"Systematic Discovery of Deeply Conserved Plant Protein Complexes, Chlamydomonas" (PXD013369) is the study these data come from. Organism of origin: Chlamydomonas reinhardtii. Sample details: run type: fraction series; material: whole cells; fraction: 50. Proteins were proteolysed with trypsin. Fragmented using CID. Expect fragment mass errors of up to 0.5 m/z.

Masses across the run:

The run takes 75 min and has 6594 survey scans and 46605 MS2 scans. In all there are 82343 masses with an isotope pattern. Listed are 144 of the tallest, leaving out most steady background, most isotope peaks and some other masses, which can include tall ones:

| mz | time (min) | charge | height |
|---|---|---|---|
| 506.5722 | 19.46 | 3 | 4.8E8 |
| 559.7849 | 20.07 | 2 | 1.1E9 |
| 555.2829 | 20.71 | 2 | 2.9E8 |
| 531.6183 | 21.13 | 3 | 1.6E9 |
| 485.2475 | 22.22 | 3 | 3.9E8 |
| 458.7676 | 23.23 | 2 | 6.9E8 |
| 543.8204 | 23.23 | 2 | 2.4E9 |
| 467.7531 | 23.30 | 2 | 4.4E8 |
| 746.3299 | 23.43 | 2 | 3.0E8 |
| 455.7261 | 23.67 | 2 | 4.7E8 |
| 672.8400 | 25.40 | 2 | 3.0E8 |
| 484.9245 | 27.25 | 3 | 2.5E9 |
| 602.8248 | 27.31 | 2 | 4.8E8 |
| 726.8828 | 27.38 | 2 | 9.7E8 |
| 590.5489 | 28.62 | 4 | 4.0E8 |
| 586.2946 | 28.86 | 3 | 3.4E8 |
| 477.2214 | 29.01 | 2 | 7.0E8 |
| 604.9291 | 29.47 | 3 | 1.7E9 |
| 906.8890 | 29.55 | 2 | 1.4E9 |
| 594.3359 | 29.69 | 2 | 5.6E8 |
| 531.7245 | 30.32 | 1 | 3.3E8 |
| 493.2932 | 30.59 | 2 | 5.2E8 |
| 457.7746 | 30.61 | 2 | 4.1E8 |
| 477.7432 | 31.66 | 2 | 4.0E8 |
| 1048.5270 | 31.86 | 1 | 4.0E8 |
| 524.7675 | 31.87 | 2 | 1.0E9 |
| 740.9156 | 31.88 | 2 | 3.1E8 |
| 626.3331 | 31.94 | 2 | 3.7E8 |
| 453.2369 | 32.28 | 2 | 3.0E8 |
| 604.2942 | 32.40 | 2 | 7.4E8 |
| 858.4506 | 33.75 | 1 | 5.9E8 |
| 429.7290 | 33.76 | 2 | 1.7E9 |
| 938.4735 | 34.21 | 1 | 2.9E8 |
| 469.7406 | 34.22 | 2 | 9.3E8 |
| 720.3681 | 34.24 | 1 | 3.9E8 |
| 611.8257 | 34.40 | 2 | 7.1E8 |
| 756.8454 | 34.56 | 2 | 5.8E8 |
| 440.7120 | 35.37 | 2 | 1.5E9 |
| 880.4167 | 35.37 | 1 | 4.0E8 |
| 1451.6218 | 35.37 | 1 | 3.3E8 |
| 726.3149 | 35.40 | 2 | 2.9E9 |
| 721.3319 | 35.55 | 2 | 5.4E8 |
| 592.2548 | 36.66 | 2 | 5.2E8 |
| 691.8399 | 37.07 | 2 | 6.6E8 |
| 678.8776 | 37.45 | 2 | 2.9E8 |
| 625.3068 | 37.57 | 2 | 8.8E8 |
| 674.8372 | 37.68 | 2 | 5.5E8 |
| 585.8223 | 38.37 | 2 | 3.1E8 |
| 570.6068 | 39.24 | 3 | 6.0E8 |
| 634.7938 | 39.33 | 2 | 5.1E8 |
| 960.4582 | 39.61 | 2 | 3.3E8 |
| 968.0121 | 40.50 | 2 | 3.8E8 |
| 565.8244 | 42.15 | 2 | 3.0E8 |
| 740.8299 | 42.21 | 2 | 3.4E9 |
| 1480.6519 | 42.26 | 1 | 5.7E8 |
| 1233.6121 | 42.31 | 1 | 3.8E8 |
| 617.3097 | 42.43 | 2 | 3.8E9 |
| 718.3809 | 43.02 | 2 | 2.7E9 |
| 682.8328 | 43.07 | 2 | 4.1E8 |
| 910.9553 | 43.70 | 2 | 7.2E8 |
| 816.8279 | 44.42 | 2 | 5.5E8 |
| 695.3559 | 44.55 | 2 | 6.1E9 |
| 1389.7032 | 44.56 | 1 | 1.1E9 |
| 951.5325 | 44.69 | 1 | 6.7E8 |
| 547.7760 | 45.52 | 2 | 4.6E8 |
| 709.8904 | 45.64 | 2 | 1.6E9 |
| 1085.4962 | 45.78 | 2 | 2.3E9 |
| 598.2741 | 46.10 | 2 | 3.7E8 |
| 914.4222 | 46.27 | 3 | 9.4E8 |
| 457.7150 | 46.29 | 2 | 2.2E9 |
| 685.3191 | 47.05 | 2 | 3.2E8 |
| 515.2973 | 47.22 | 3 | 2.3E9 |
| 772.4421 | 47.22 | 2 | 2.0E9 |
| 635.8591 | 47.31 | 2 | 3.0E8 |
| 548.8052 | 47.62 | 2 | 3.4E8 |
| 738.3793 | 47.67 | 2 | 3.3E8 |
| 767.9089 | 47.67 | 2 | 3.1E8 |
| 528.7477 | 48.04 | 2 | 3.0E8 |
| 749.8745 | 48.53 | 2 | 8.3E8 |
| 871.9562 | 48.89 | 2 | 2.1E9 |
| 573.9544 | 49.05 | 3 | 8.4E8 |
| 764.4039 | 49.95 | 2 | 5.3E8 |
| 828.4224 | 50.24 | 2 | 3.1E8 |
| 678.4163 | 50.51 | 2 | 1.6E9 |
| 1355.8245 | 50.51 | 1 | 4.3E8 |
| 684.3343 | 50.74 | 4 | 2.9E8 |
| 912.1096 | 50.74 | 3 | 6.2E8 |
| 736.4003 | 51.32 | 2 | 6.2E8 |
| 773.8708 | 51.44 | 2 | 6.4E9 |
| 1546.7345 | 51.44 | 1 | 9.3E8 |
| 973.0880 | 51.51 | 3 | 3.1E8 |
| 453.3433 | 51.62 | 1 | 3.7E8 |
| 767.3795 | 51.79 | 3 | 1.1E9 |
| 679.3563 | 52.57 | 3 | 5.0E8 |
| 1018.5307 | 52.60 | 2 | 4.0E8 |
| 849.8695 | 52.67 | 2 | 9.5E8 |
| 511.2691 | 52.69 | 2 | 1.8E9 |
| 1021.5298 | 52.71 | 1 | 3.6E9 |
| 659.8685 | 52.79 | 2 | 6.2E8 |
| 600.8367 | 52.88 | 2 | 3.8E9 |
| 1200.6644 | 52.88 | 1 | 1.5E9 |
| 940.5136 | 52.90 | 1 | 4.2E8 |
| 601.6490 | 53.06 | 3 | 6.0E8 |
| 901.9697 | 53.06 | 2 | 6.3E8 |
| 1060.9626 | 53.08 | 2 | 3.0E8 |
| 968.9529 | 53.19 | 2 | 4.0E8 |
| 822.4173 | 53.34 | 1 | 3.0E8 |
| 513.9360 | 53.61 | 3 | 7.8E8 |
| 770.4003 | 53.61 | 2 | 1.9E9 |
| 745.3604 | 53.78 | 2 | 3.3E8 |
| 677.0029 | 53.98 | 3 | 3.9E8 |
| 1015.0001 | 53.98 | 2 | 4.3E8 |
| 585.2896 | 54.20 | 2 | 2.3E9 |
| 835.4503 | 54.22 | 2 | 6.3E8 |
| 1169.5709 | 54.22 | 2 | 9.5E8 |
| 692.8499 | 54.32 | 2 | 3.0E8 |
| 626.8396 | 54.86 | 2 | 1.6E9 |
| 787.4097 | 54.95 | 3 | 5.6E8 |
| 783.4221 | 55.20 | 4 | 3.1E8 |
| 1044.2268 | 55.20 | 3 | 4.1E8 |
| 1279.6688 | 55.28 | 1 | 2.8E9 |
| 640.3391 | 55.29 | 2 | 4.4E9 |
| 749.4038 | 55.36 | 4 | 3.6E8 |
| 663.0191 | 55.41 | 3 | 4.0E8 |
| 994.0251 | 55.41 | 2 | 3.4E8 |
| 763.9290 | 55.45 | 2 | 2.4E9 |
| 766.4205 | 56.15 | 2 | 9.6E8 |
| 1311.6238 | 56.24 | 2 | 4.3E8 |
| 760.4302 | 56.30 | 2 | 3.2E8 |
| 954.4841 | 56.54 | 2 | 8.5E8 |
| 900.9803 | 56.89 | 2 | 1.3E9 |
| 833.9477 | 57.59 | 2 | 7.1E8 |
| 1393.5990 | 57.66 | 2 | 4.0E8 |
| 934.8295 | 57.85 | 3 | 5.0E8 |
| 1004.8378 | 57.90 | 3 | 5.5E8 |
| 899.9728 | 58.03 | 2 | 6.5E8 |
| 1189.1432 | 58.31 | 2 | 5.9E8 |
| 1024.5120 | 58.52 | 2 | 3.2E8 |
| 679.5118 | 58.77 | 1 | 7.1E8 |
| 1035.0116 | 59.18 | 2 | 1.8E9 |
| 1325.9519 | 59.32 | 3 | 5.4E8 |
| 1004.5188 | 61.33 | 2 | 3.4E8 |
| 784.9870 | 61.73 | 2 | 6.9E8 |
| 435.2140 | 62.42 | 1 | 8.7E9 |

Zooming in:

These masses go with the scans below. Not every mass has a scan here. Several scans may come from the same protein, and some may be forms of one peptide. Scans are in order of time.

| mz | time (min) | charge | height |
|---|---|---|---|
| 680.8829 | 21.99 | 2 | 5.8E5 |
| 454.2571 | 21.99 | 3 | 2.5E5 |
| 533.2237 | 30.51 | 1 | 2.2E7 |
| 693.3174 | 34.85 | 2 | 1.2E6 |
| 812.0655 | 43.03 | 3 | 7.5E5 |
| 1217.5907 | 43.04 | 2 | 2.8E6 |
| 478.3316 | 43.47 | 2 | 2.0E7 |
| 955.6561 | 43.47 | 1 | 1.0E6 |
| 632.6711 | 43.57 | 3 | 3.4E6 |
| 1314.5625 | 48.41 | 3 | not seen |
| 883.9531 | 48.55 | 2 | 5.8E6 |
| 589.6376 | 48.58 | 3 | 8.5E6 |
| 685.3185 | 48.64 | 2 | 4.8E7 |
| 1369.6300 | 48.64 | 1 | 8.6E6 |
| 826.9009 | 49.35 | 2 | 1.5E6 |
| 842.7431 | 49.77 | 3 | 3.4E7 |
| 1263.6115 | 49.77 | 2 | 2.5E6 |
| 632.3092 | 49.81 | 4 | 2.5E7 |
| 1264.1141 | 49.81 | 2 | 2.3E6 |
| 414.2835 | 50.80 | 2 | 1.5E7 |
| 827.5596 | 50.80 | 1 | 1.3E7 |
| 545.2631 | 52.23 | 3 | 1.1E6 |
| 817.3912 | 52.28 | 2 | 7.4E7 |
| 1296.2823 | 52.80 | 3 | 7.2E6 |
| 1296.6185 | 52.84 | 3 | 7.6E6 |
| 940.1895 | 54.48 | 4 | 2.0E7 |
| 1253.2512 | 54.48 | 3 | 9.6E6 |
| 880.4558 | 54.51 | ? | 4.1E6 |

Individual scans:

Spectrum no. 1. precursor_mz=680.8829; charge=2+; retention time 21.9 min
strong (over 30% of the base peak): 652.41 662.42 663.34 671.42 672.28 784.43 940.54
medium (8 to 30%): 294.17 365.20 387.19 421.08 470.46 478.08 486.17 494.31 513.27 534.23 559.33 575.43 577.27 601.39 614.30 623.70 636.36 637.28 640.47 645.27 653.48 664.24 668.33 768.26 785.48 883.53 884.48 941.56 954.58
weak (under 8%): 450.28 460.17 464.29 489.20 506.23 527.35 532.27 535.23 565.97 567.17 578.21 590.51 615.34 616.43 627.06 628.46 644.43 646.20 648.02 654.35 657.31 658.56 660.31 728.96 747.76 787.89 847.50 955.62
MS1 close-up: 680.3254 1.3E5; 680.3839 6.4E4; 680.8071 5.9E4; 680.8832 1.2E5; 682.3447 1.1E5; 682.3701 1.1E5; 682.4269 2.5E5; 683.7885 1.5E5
Suggested sequence: SGYVAVIGKPNAGK
Assignment confidence: 0.99
Protein: Era-type G domain-containing protein (CHLRE_02g141706v5, A0A2K3E4B6)
Interpreted peaks:
ion	m/z
y5	486.17
y6	614.30
y7	671.42
y8	784.43
y9	883.53
y10	954.58
y11^2	527.35
b6	577.27
b5-H2O	460.17
b6-H2O	559.33
a5	450.28
a9	847.50
b5 or y10^2	478.08
b6+i	578.21
y7+i	672.28
y8+i	785.48
y9+i	884.48

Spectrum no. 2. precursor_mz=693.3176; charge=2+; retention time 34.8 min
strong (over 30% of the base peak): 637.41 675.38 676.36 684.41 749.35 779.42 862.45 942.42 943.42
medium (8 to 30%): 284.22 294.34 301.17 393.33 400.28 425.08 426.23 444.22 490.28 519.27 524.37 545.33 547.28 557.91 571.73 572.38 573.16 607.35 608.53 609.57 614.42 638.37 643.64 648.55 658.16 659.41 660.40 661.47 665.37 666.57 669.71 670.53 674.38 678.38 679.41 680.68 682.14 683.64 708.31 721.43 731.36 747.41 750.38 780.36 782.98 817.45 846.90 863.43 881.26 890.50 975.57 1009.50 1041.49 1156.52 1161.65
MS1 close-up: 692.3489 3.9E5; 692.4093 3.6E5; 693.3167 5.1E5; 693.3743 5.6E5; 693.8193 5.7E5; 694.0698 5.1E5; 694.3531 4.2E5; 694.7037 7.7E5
Suggested sequence: SAADVYAAM(ox)IDDK
Assignment confidence: 0.99
Protein: Alpha-amylase (CHLRE_08g362450v5, A0A2K3DGK5)
Interpreted peaks:
ion	m/z
y4	490.28
y5	637.41
y6	708.31
y7	779.42
y8	942.42
y9	1041.49
y10	1156.52
y11^2	614.42
b5	444.22
b6	607.35
b7	678.38
b8	749.35
b10	1009.50
b8-H2O	731.36
precursor-H2O^2	684.41
y5+i	638.37
b7+i	679.41
b8+i	750.38
y7+i	780.36
y8+i	943.42

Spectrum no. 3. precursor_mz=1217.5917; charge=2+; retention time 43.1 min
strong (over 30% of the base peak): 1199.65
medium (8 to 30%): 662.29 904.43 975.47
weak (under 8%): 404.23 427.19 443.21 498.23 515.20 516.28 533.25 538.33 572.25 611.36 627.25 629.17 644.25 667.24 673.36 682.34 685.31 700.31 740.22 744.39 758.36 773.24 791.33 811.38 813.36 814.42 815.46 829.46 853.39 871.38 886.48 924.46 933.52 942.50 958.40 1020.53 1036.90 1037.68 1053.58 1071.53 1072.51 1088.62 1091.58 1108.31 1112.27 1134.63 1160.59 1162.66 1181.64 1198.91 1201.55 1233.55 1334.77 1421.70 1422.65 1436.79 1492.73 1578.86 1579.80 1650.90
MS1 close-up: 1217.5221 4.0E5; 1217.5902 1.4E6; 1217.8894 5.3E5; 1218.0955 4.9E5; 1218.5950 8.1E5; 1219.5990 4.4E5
Suggested sequence: VSDAPAAATSAASTAAASTASASAAAAGR
Assignment confidence: 0.90
Protein: Ubiquitin-like modifier-activating enzyme 5 (CHLRE_13g582350v5, A0A2K3D0H6)
Interpreted peaks:
ion	m/z
y11	933.52
y12	1020.53
y13	1091.58
y14	1162.66
y15	1233.55
y17	1421.70
y18	1492.73
y20	1650.90
b10	871.38
b11	942.50
b14	1201.55
y6-H2O	498.23
b10-H2O	853.39
b11-H2O	924.46
y17+i	1422.65

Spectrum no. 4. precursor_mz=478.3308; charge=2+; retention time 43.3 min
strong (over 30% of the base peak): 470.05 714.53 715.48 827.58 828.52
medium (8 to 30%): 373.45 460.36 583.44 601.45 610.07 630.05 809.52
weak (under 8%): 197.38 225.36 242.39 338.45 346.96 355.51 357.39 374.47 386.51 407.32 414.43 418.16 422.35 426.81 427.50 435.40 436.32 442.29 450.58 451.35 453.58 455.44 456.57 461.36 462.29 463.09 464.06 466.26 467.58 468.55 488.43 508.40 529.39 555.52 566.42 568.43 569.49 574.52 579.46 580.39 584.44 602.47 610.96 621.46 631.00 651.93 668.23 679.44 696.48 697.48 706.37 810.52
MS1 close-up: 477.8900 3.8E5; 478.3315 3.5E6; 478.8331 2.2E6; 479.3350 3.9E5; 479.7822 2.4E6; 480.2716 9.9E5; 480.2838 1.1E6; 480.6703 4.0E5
Suggested sequence: KIILDLLK
Assignment confidence: 0.99
Protein: Alpha-amylase (CHLRE_08g362450v5, A0A2K3DGK5)
Interpreted peaks:
ion	m/z
y3	373.45
y4	488.43
y5	601.45
y6	714.53
y7	827.58
b5	583.44
b7	809.52
b5-NH3	566.42
b6-NH3	679.44
y3+i	374.47
y5+i	602.47
y6+i	715.48
y7+i	828.52

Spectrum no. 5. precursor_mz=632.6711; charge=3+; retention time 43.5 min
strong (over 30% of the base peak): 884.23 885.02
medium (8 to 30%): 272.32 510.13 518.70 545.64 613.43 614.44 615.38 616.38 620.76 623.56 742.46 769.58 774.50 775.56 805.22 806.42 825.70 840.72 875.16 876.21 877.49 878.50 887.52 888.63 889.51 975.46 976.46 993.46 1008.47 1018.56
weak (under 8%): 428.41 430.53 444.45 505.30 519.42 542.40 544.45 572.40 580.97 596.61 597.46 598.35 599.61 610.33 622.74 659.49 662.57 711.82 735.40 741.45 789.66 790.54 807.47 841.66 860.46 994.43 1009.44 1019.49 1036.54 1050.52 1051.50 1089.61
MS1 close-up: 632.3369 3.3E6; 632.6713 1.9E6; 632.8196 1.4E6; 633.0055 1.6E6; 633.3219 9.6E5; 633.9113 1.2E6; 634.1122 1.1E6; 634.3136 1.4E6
Suggested sequence: KSAADVYAAMIDDKVAVK isolated at M+1
Assignment confidence: 0.99
Protein: Alpha-amylase (CHLRE_08g362450v5, A0A2K3DGK5)
Interpreted peaks:
ion	m/z
y5	544.45
y6	659.49
y7	774.50
y8	887.52
y8^2	444.45
y9	1018.56
y9^2	510.13
y10	1089.61
y10^2	545.64
y11^2	580.97
y12^2	662.57
y13^2	711.82
y14^2	769.58
y15^2	805.22
y16^2	840.72
y17^2	884.23
b6	572.40
b7	735.40
b8	806.42
b9	877.49
b10	1008.47
b16^2	825.70
b9-NH3	860.46
b17^2 or y17-H2O^2	875.16
y7+i	775.56
b8+i	807.47
b9+i	878.50
y8+i	888.63
b10+i	1009.44
y9+i	1019.49

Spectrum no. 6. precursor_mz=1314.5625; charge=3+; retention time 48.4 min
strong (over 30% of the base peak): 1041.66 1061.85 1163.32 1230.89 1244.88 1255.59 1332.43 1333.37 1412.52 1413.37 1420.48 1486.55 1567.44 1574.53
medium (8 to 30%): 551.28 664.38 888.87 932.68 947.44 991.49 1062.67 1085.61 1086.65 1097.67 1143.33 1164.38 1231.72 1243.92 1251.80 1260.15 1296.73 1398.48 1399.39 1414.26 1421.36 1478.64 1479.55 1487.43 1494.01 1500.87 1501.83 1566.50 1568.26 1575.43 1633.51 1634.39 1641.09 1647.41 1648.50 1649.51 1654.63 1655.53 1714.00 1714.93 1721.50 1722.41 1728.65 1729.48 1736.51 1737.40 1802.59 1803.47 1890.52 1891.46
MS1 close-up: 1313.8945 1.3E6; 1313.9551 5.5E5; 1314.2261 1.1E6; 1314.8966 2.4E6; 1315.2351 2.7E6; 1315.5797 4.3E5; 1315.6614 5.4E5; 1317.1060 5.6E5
Suggested sequence: unknown

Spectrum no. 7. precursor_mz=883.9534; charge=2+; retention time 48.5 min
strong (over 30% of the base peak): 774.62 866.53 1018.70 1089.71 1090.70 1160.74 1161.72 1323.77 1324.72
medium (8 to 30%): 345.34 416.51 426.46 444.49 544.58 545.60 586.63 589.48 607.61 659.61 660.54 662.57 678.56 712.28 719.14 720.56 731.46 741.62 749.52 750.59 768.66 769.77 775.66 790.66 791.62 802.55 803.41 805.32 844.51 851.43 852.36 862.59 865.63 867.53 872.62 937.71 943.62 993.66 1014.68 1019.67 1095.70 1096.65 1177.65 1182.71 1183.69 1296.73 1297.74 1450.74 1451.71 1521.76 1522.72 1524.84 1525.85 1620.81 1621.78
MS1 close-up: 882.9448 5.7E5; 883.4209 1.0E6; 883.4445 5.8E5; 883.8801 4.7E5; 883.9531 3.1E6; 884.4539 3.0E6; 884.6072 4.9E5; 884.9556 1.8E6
Against scan 2, this peptide measures about 381.27 Da heavier. The peaks in common include that scan's b6, b7 and b8. Moved by the same mass, divided by the ion's charge: that scan's y5 to 1018.70 (y9 here), y6 to 1089.71 (y10 here), y7 to 1160.74 (y11 here), y8 to 1323.77 (y12 here), y11^2 to 805.32 (y15^2 here).
Suggested sequence: SAADVYAAMIDDKVAVK
Assignment confidence: 0.99
Protein: Alpha-amylase (CHLRE_08g362450v5, A0A2K3DGK5)
Interpreted peaks:
ion	m/z
y4	416.51
y5	544.58
y6	659.61
y7	774.62
y9	1018.70
y10	1089.71
y11	1160.74
y12	1323.77
y12^2	662.57
y13^2	712.28
y14^2	769.77
y15^2	805.32
b4	345.34
b6	607.61
b7	678.56
b8	749.52
b10	993.66
b14	1450.74
b15	1521.76
b16	1620.81
b5-H2O	426.46
b6-H2O	589.48
b7-H2O	660.54
b8-H2O	731.46
b9-H2O	862.59
b5 or y8^2	444.49
y7+i	775.66
y9+i	1019.67
y10+i	1090.70
y11+i	1161.72
y12+i	1324.72
b14+i	1451.71
b15+i	1522.72
b16+i	1621.78

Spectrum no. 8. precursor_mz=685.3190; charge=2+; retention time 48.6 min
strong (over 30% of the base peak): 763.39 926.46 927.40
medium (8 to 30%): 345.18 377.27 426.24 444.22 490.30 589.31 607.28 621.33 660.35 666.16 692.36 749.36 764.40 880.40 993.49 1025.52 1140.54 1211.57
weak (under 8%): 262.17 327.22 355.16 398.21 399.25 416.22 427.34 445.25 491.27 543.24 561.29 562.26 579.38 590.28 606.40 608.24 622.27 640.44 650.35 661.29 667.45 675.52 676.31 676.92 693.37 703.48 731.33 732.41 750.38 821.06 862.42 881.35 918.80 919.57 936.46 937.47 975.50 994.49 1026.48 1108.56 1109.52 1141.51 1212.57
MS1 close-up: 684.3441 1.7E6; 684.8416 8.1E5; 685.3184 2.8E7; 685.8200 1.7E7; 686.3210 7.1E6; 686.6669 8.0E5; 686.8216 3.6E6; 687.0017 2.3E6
Relative to scan 2, this peptide measures about 16.00 Da lighter. Recurring here: scan 2's b5, b6, b8 and y4. Shifted by that mass: that scan's b10 to 993.49, y5 to 621.33, y6 to 692.36, y7 to 763.39, y8 to 926.46.
Suggested sequence: SAADVYAAMIDDK
Assignment confidence: 0.99
Protein: Alpha-amylase (CHLRE_08g362450v5, A0A2K3DGK5)
Interpreted peaks:
ion	m/z
y2	262.17
y3	377.27
y4	490.30
y5	621.33
y6	692.36
y7	763.39
y8	926.46
y9	1025.52
y10	1140.54
y11	1211.57
y11^2	606.40
b4	345.18
b5	444.22
b6	607.28
b8	749.36
b9	880.40
b10	993.49
b11	1108.56
b4-H2O	327.22
b5-H2O	426.24
b6-H2O	589.31
b7-H2O	660.35
b8-H2O	731.33
b9-H2O	862.42
b10-H2O	975.50
a5	416.22
a6	579.38
a7	650.35
precursor-H2O^2	676.31
b5-H2O+i	427.34
b5+i	445.25
y4+i	491.27
b6-H2O+i	590.28
b6+i	608.24
y5+i	622.27
b7-H2O+i	661.29
y6+i	693.37
b8-H2O+i	732.41
b8+i	750.38
y7+i	764.40
b9+i	881.35
y8+i	927.40
b10+i	994.49
y9+i	1026.48
b11+i	1109.52
y10+i	1141.51
y11+i	1212.57

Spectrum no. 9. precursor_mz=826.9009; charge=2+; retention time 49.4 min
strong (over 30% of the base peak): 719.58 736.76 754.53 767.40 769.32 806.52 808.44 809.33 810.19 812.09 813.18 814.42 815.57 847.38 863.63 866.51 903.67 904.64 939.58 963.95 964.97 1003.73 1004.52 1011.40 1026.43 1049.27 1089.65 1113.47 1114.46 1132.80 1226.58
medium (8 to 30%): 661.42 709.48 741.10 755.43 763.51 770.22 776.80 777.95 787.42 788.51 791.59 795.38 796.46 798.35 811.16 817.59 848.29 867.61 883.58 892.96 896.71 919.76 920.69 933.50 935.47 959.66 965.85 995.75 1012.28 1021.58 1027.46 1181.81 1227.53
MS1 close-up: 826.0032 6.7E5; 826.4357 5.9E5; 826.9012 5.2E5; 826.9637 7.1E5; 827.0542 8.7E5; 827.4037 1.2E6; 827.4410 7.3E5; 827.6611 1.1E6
Suggested sequence: VDLVLSC(cam)VDNYEAR
Assignment confidence: 0.90
Protein: Ubiquitin-like modifier-activating enzyme 5 (CHLRE_13g582350v5, A0A2K3D0H6)
Interpreted peaks:
ion	m/z
y6	767.40
y7	866.51
y8	1026.43
y9	1113.47
y10	1226.58
b7	787.42
y7+i	867.61
y8+i	1027.46
y9+i	1114.46
y10+i	1227.53

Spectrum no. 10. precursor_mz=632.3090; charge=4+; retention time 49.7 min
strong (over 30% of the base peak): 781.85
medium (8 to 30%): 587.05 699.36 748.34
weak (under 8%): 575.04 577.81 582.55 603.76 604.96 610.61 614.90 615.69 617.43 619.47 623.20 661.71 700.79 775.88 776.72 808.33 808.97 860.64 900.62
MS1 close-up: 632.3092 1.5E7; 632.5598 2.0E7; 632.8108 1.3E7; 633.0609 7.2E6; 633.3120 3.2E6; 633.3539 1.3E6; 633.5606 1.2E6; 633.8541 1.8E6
Suggested sequence: AITFIDNHDTGSTLNHWPFPSR
Assignment confidence: 0.85
Protein: Alpha-amylase (CHLRE_08g362450v5, A0A2K3DGK5)
Interpreted peaks:
ion	m/z
y5	603.76
y20^3	781.85
b6	661.71
y5+i	604.96

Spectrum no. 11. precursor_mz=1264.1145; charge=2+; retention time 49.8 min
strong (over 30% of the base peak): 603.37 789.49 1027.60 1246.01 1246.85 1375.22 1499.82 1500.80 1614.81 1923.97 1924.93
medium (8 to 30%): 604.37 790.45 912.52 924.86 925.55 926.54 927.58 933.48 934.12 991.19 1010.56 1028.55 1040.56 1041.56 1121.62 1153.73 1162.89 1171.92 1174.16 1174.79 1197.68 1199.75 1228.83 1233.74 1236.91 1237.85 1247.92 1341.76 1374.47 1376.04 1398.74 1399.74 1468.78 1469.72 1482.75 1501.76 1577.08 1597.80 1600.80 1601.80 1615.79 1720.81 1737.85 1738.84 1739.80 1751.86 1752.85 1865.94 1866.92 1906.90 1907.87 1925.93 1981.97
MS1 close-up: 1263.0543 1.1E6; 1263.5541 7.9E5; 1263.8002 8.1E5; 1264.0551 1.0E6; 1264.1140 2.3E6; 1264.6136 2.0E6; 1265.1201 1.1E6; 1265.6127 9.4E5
Suggested sequence: AITFIDNHDTGSTLNHWPFPSR isolated at M+1
Assignment confidence: 0.90
Runners-up: AITFIDN(deam)HDTGSTLNHWPFPSR, 0.05
Protein: Alpha-amylase (CHLRE_08g362450v5, A0A2K3DGK5)
Interpreted peaks under the best match:
ion	m/z
y5	603.37
y6	789.49
y7	926.54
y8	1040.56
y9	1153.73
y11	1341.76
y12	1398.74
y13	1499.82
y14	1614.81
y15	1751.86
y16	1865.94
y16^2	933.48
y17^2	991.19
b8	912.52
b9	1027.60
b15	1600.80
b16	1737.85
b17	1923.97
y13-NH3	1482.75
y14-NH3	1597.80
b9-NH3	1010.56
b14-H2O	1468.78
b16-NH3	1720.81
b17-NH3	1906.90
y5+i	604.37
y6+i	790.45
y7+i	927.58
b9+i	1028.55
y8+i	1041.56
y12+i	1399.74
y13+i	1500.80
b15+i	1601.80
y14+i	1615.79
b16+i	1738.84
y15+i	1752.85
y16+i	1866.92
b17-NH3+i	1907.87
b17+i	1924.93

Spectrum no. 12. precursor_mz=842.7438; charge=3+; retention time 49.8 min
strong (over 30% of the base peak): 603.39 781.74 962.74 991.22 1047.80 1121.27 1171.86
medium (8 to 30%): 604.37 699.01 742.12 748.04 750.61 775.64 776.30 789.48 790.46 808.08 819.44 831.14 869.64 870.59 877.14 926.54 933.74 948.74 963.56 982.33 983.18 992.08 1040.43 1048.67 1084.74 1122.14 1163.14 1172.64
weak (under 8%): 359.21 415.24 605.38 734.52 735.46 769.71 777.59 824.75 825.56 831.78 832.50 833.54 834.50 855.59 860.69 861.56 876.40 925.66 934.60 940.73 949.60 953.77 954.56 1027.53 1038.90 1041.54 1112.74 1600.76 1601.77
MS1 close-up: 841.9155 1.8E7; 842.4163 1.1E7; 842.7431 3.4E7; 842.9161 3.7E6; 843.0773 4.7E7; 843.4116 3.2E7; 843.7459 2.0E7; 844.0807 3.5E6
Suggested sequence: AITFIDNHDTGSTLNHWPFPSR
Assignment confidence: 0.99
Protein: Alpha-amylase (CHLRE_08g362450v5, A0A2K3DGK5)
Interpreted peaks:
ion	m/z
y3	359.21
y5	603.39
y6	789.48
y7	926.54
y8	1040.43
y13^2	750.61
y14^2	808.08
y15^2	876.40
y16^2	933.74
y17^2	991.22
y18^2	1047.80
y18^3	699.01
y19^2	1121.27
y19^3	748.04
y20^2	1171.86
y20^3	781.74
y21^3	819.44
b9	1027.53
b15	1600.76
b16^2	869.64
b17^2	962.74
b19^2	1084.74
b4-H2O	415.24
b16-H2O^2	860.69
b7 or y20-H2O^3	775.64
y5+i	604.37
y6+i	790.46
y8+i	1041.54
b15+i	1601.77

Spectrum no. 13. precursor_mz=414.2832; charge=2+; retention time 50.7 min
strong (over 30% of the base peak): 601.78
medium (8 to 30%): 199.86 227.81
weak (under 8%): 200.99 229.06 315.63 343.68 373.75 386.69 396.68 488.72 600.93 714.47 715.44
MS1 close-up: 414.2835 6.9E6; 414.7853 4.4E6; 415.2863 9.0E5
Compared with scan 4, the neutral mass is about 128.10 Da lighter. The peaks in common include scan 4's y3, y4 and y5.
Suggested sequence: IILDLLK
Assignment confidence: 0.98
Protein: Alpha-amylase (CHLRE_08g362450v5, A0A2K3DGK5)
Interpreted peaks:
ion	m/z
y3	373.75
y4	488.72
y5	601.78

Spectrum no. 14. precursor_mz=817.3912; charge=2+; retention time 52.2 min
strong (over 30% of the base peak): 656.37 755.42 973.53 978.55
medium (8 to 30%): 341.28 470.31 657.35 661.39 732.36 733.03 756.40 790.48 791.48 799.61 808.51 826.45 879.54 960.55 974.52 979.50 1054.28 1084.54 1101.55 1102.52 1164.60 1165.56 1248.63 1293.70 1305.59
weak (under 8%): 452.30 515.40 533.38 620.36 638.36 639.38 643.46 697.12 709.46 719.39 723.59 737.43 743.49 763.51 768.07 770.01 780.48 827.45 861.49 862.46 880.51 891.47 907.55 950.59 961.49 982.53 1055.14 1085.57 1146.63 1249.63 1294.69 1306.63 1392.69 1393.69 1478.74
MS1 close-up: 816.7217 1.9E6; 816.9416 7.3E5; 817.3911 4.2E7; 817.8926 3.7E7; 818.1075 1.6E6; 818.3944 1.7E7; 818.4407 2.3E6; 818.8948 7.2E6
Suggested sequence: VAASGFQFAVWEGQH
Assignment confidence: 0.99
Protein: Alpha-amylase (CHLRE_08g362450v5, A0A2K3DGK5)
Interpreted peaks:
ion	m/z
y3	341.28
y4	470.31
y5	656.37
y6	755.42
y7	826.45
y8	973.53
y9	1101.55
y10	1248.63
y11	1305.59
y12	1392.69
y12^2	697.12
y13^2	732.36
y14^2	768.07
b6	533.38
b7	661.39
b9	879.54
b10	978.55
b11	1164.60
b12	1293.70
b14	1478.74
y4-H2O	452.30
y5-H2O	638.36
y6-H2O	737.43
y9-NH3	1084.54
b6-H2O	515.40
b7-H2O	643.46
b8-H2O	790.48
b9-H2O	861.49
b10-H2O	960.55
b11-H2O	1146.63
a8	780.48
a10	950.59
y5+i	657.35
y6+i	756.40
y7+i	827.45
b9+i	880.51
y8+i	974.52
b10+i	979.50
y9-NH3+i	1085.57
y9+i	1102.52
b11+i	1165.56
y10+i	1249.63
b12+i	1294.69
y11+i	1306.63
y12+i	1393.69

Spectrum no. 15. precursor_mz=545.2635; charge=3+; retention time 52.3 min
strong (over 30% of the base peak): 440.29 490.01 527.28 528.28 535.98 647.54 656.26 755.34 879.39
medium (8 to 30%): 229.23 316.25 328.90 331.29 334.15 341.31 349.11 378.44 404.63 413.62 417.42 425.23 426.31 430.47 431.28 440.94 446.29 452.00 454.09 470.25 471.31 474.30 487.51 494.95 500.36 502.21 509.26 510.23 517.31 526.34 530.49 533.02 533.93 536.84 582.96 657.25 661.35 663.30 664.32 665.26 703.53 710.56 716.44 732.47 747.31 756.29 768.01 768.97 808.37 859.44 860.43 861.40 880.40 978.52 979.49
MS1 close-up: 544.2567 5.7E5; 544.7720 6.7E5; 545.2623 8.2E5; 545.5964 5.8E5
Same neutral mass as scan 14, in a different charge state and at about the same time. Recurring here: scan 14's b7, b9, b10, y4, y5, y6, y13^2 and y14^2.
Suggested sequence: VAASGFQFAVWEGQH
Assignment confidence: 0.99
Protein: Alpha-amylase (CHLRE_08g362450v5, A0A2K3DGK5)
Interpreted peaks:
ion	m/z
y4	470.25
y5	656.26
y6	755.34
y7^2	413.62
y8^2	487.51
y13^2	732.47
y14^2	768.01
b7	661.35
b7^2	331.29
b8	808.37
b9	879.39
b9^2	440.29
b10	978.52
b10^2	490.01
b11^2	582.96
b12^2	647.54
y4+i	471.31
y5+i	657.25
y6+i	756.29
b9+i	880.40
b10+i	979.49

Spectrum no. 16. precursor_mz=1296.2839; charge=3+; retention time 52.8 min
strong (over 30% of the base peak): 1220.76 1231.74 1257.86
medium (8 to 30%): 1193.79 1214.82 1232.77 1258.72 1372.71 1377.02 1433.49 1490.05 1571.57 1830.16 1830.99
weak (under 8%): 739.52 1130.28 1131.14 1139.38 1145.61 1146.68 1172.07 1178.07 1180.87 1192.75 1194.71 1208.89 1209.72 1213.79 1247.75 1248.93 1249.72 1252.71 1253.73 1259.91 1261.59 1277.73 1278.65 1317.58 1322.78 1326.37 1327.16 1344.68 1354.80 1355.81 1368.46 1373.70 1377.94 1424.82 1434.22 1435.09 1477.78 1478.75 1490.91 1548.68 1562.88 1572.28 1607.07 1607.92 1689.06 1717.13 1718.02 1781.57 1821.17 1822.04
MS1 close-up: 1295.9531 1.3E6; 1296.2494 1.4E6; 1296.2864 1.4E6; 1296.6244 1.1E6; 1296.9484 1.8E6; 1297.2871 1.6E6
Suggested sequence: NLPEGYAYILTHPGTPC(cam)VFYDHFYQEENNLRK isolated at M+1
Assignment confidence: 0.30
Runners-up: NLPEGYAYILTHPGTPC(cam)VFYDHFYQEENN(deam)LRK, 0.25; NLPEGYAYILTHPGTPC(cam)VFYDHFYQEEN(deam)NLRK, 0.25; NLPEGYAYILTHPGTPC(cam)VFYDHFYQ(deam)EENNLRK, 0.05
Protein: Alpha-amylase (CHLRE_08g362450v5, A0A2K3DGK5)
Interpreted peaks under the best match:
ion	m/z
y9	1193.79
y11	1477.78
y17^2	1130.28
y18^2	1180.87
y20^2	1257.86
y21^2	1326.37
y22^2	1377.02
y23^2	1433.49
y24^2	1490.05
y25^2	1571.57
y26^2	1607.07
y28^2	1717.13
y29^2	1781.57
y30^2	1830.16
b12	1372.71
y10-H2O	1322.78
b12-H2O	1354.80
y9+i	1194.71
b12+i	1373.70
y11+i	1478.75

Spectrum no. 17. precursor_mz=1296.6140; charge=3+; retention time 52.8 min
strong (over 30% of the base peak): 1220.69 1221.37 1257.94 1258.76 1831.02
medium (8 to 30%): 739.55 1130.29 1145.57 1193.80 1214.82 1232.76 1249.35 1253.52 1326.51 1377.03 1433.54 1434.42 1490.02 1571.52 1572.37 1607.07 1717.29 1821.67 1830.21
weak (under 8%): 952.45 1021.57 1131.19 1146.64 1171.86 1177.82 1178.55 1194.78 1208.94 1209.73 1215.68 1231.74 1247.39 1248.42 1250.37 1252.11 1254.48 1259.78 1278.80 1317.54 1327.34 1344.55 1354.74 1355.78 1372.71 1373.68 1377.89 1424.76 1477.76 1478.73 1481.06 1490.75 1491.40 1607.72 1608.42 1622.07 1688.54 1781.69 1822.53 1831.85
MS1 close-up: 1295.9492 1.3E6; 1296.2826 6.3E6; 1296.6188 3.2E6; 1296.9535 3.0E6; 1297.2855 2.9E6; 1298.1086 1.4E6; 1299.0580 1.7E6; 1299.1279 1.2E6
Suggested sequence: NLPEGYAYILTHPGTPC(cam)VFYDHFYQEENN(deam)LRK isolated at M+1
Assignment confidence: 0.40
Runners-up: NLPEGYAYILTHPGTPC(cam)VFYDHFYQEEN(deam)NLRK isolated at M+1, 0.35; NLPEGYAYILTHPGTPC(cam)VFYDHFYQ(deam)EENNLRK isolated at M+1, 0.15
Protein: Alpha-amylase (CHLRE_08g362450v5, A0A2K3DGK5)
Interpreted peaks under the best match:
ion	m/z
y14^2	952.45
y17^2	1130.29
y20^2	1257.94
y21^2	1326.51
y22^2	1377.03
y23^2	1433.54
y24^2	1490.02
y25^2	1571.52
y26^2	1607.07
y28^2	1717.29
y28^3	1145.57
y30^2	1830.21
y30^3	1220.69
b9	1021.57
b12	1372.71
y20-H2O^2	1249.35
y30-H2O^3	1214.82
b12-H2O	1354.74
y30-H2O^2 or y30-NH3^2	1821.67
b12-H2O+i	1355.78
b12+i	1373.68

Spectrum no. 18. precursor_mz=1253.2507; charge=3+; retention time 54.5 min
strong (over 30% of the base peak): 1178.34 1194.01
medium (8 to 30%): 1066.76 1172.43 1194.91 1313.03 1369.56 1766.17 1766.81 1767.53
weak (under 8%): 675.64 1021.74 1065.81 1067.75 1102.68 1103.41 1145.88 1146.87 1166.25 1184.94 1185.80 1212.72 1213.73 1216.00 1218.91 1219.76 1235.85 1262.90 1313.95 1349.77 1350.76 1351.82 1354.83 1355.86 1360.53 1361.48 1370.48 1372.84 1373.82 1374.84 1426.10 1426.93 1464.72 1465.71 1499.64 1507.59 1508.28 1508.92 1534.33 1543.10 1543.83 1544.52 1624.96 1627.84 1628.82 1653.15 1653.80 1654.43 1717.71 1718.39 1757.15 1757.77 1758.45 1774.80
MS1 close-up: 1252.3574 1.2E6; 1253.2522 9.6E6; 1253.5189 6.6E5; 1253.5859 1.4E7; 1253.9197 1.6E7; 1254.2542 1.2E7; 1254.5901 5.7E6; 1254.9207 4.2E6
Suggested sequence: NLPEGYAYILTHPGTPC(cam)VFYDHFYQEENNLR
Assignment confidence: 0.99
Protein: Alpha-amylase (CHLRE_08g362450v5, A0A2K3DGK5)
Interpreted peaks:
ion	m/z
y9	1212.72
y10	1349.77
y19^2	1194.01
y21^2	1313.03
y22^2	1369.56
y23^2	1426.10
y24^2	1507.59
y25^2	1543.10
y27^2	1653.15
y29^2	1766.17
b11	1235.85
b12	1372.84
b12-H2O	1354.83
b14-H2O	1508.92
y9+i	1213.73
y10+i	1350.76
b12+i	1373.82

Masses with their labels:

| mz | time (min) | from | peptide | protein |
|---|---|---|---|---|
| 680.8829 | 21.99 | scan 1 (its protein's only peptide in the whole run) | SGYVAVIGKPNAGK | Era-type G domain-containing protein (A0A2K3E4B6) (rests on one peptide) |
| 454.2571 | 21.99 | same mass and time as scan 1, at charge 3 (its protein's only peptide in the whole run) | SGYVAVIGKPNAGK | Era-type G domain-containing protein (A0A2K3E4B6) (rests on one peptide) |
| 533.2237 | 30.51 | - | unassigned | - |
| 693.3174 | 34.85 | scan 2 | SAADVYAAM(ox)IDDK | Alpha-amylase (A0A2K3DGK5) |
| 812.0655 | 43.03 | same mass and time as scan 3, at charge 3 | VSDAPAAATSAASTAAASTASASAAAAGR | Ubiquitin-like modifier-activating enzyme 5 (A0A2K3D0H6) |
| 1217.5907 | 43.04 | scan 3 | VSDAPAAATSAASTAAASTASASAAAAGR | Ubiquitin-like modifier-activating enzyme 5 (A0A2K3D0H6) |
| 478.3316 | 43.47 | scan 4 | KIILDLLK | Alpha-amylase (A0A2K3DGK5) |
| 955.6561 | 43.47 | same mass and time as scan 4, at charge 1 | KIILDLLK | Alpha-amylase (A0A2K3DGK5) |
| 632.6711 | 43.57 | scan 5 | KSAADVYAAMIDDKVAVK isolated at M+1 | Alpha-amylase (A0A2K3DGK5) |
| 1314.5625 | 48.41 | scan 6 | unassigned | - |
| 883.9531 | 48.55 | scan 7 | SAADVYAAMIDDKVAVK | Alpha-amylase (A0A2K3DGK5) |
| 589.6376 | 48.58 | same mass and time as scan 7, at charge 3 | SAADVYAAMIDDKVAVK | Alpha-amylase (A0A2K3DGK5) |
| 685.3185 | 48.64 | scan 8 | SAADVYAAMIDDK | Alpha-amylase (A0A2K3DGK5) |
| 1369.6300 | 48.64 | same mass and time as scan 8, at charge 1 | SAADVYAAMIDDK | Alpha-amylase (A0A2K3DGK5) |
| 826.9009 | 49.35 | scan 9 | VDLVLSC(cam)VDNYEAR | Ubiquitin-like modifier-activating enzyme 5 (A0A2K3D0H6) |
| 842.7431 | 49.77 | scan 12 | AITFIDNHDTGSTLNHWPFPSR | Alpha-amylase (A0A2K3DGK5) |
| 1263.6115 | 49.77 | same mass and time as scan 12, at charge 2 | AITFIDNHDTGSTLNHWPFPSR | Alpha-amylase (A0A2K3DGK5) |
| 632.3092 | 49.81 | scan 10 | AITFIDNHDTGSTLNHWPFPSR | Alpha-amylase (A0A2K3DGK5) |
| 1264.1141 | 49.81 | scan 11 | AITFIDNHDTGSTLNHWPFPSR isolated at M+1 | Alpha-amylase (A0A2K3DGK5) |
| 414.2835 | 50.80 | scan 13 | IILDLLK | Alpha-amylase (A0A2K3DGK5) |
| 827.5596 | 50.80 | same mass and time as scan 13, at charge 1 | IILDLLK | Alpha-amylase (A0A2K3DGK5) |
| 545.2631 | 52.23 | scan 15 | VAASGFQFAVWEGQH | Alpha-amylase (A0A2K3DGK5) |
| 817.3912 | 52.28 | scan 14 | VAASGFQFAVWEGQH | Alpha-amylase (A0A2K3DGK5) |
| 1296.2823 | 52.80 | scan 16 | NLPEGYAYILTHPGTPC(cam)VFYDHFYQEENNLRK isolated at M+1 (uncertain) | Alpha-amylase (A0A2K3DGK5) |
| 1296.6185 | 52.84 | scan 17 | NLPEGYAYILTHPGTPC(cam)VFYDHFYQEENN(deam)LRK isolated at M+1 (uncertain) | Alpha-amylase (A0A2K3DGK5) |
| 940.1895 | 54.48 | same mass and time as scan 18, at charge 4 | NLPEGYAYILTHPGTPC(cam)VFYDHFYQEENNLR | Alpha-amylase (A0A2K3DGK5) |
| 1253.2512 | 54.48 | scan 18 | NLPEGYAYILTHPGTPC(cam)VFYDHFYQEENNLR | Alpha-amylase (A0A2K3DGK5) |
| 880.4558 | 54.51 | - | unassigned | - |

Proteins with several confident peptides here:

- Scans 2, 4, 5, 7, 8, 10, 11, 12, 13, 14, 15, 16, 17 and 18: 9 peptides of Alpha-amylase (CHLRE_08g362450v5, A0A2K3DGK5). These scans cover residues 576-636, 653-670 and 692-706 of its 706 residues.
- Scans 3 and 9: 2 peptides of Ubiquitin-like modifier-activating enzyme 5 (CHLRE_13g582350v5, A0A2K3D0H6). These scans cover residues 64-92 and 235-248 of its 499 residues.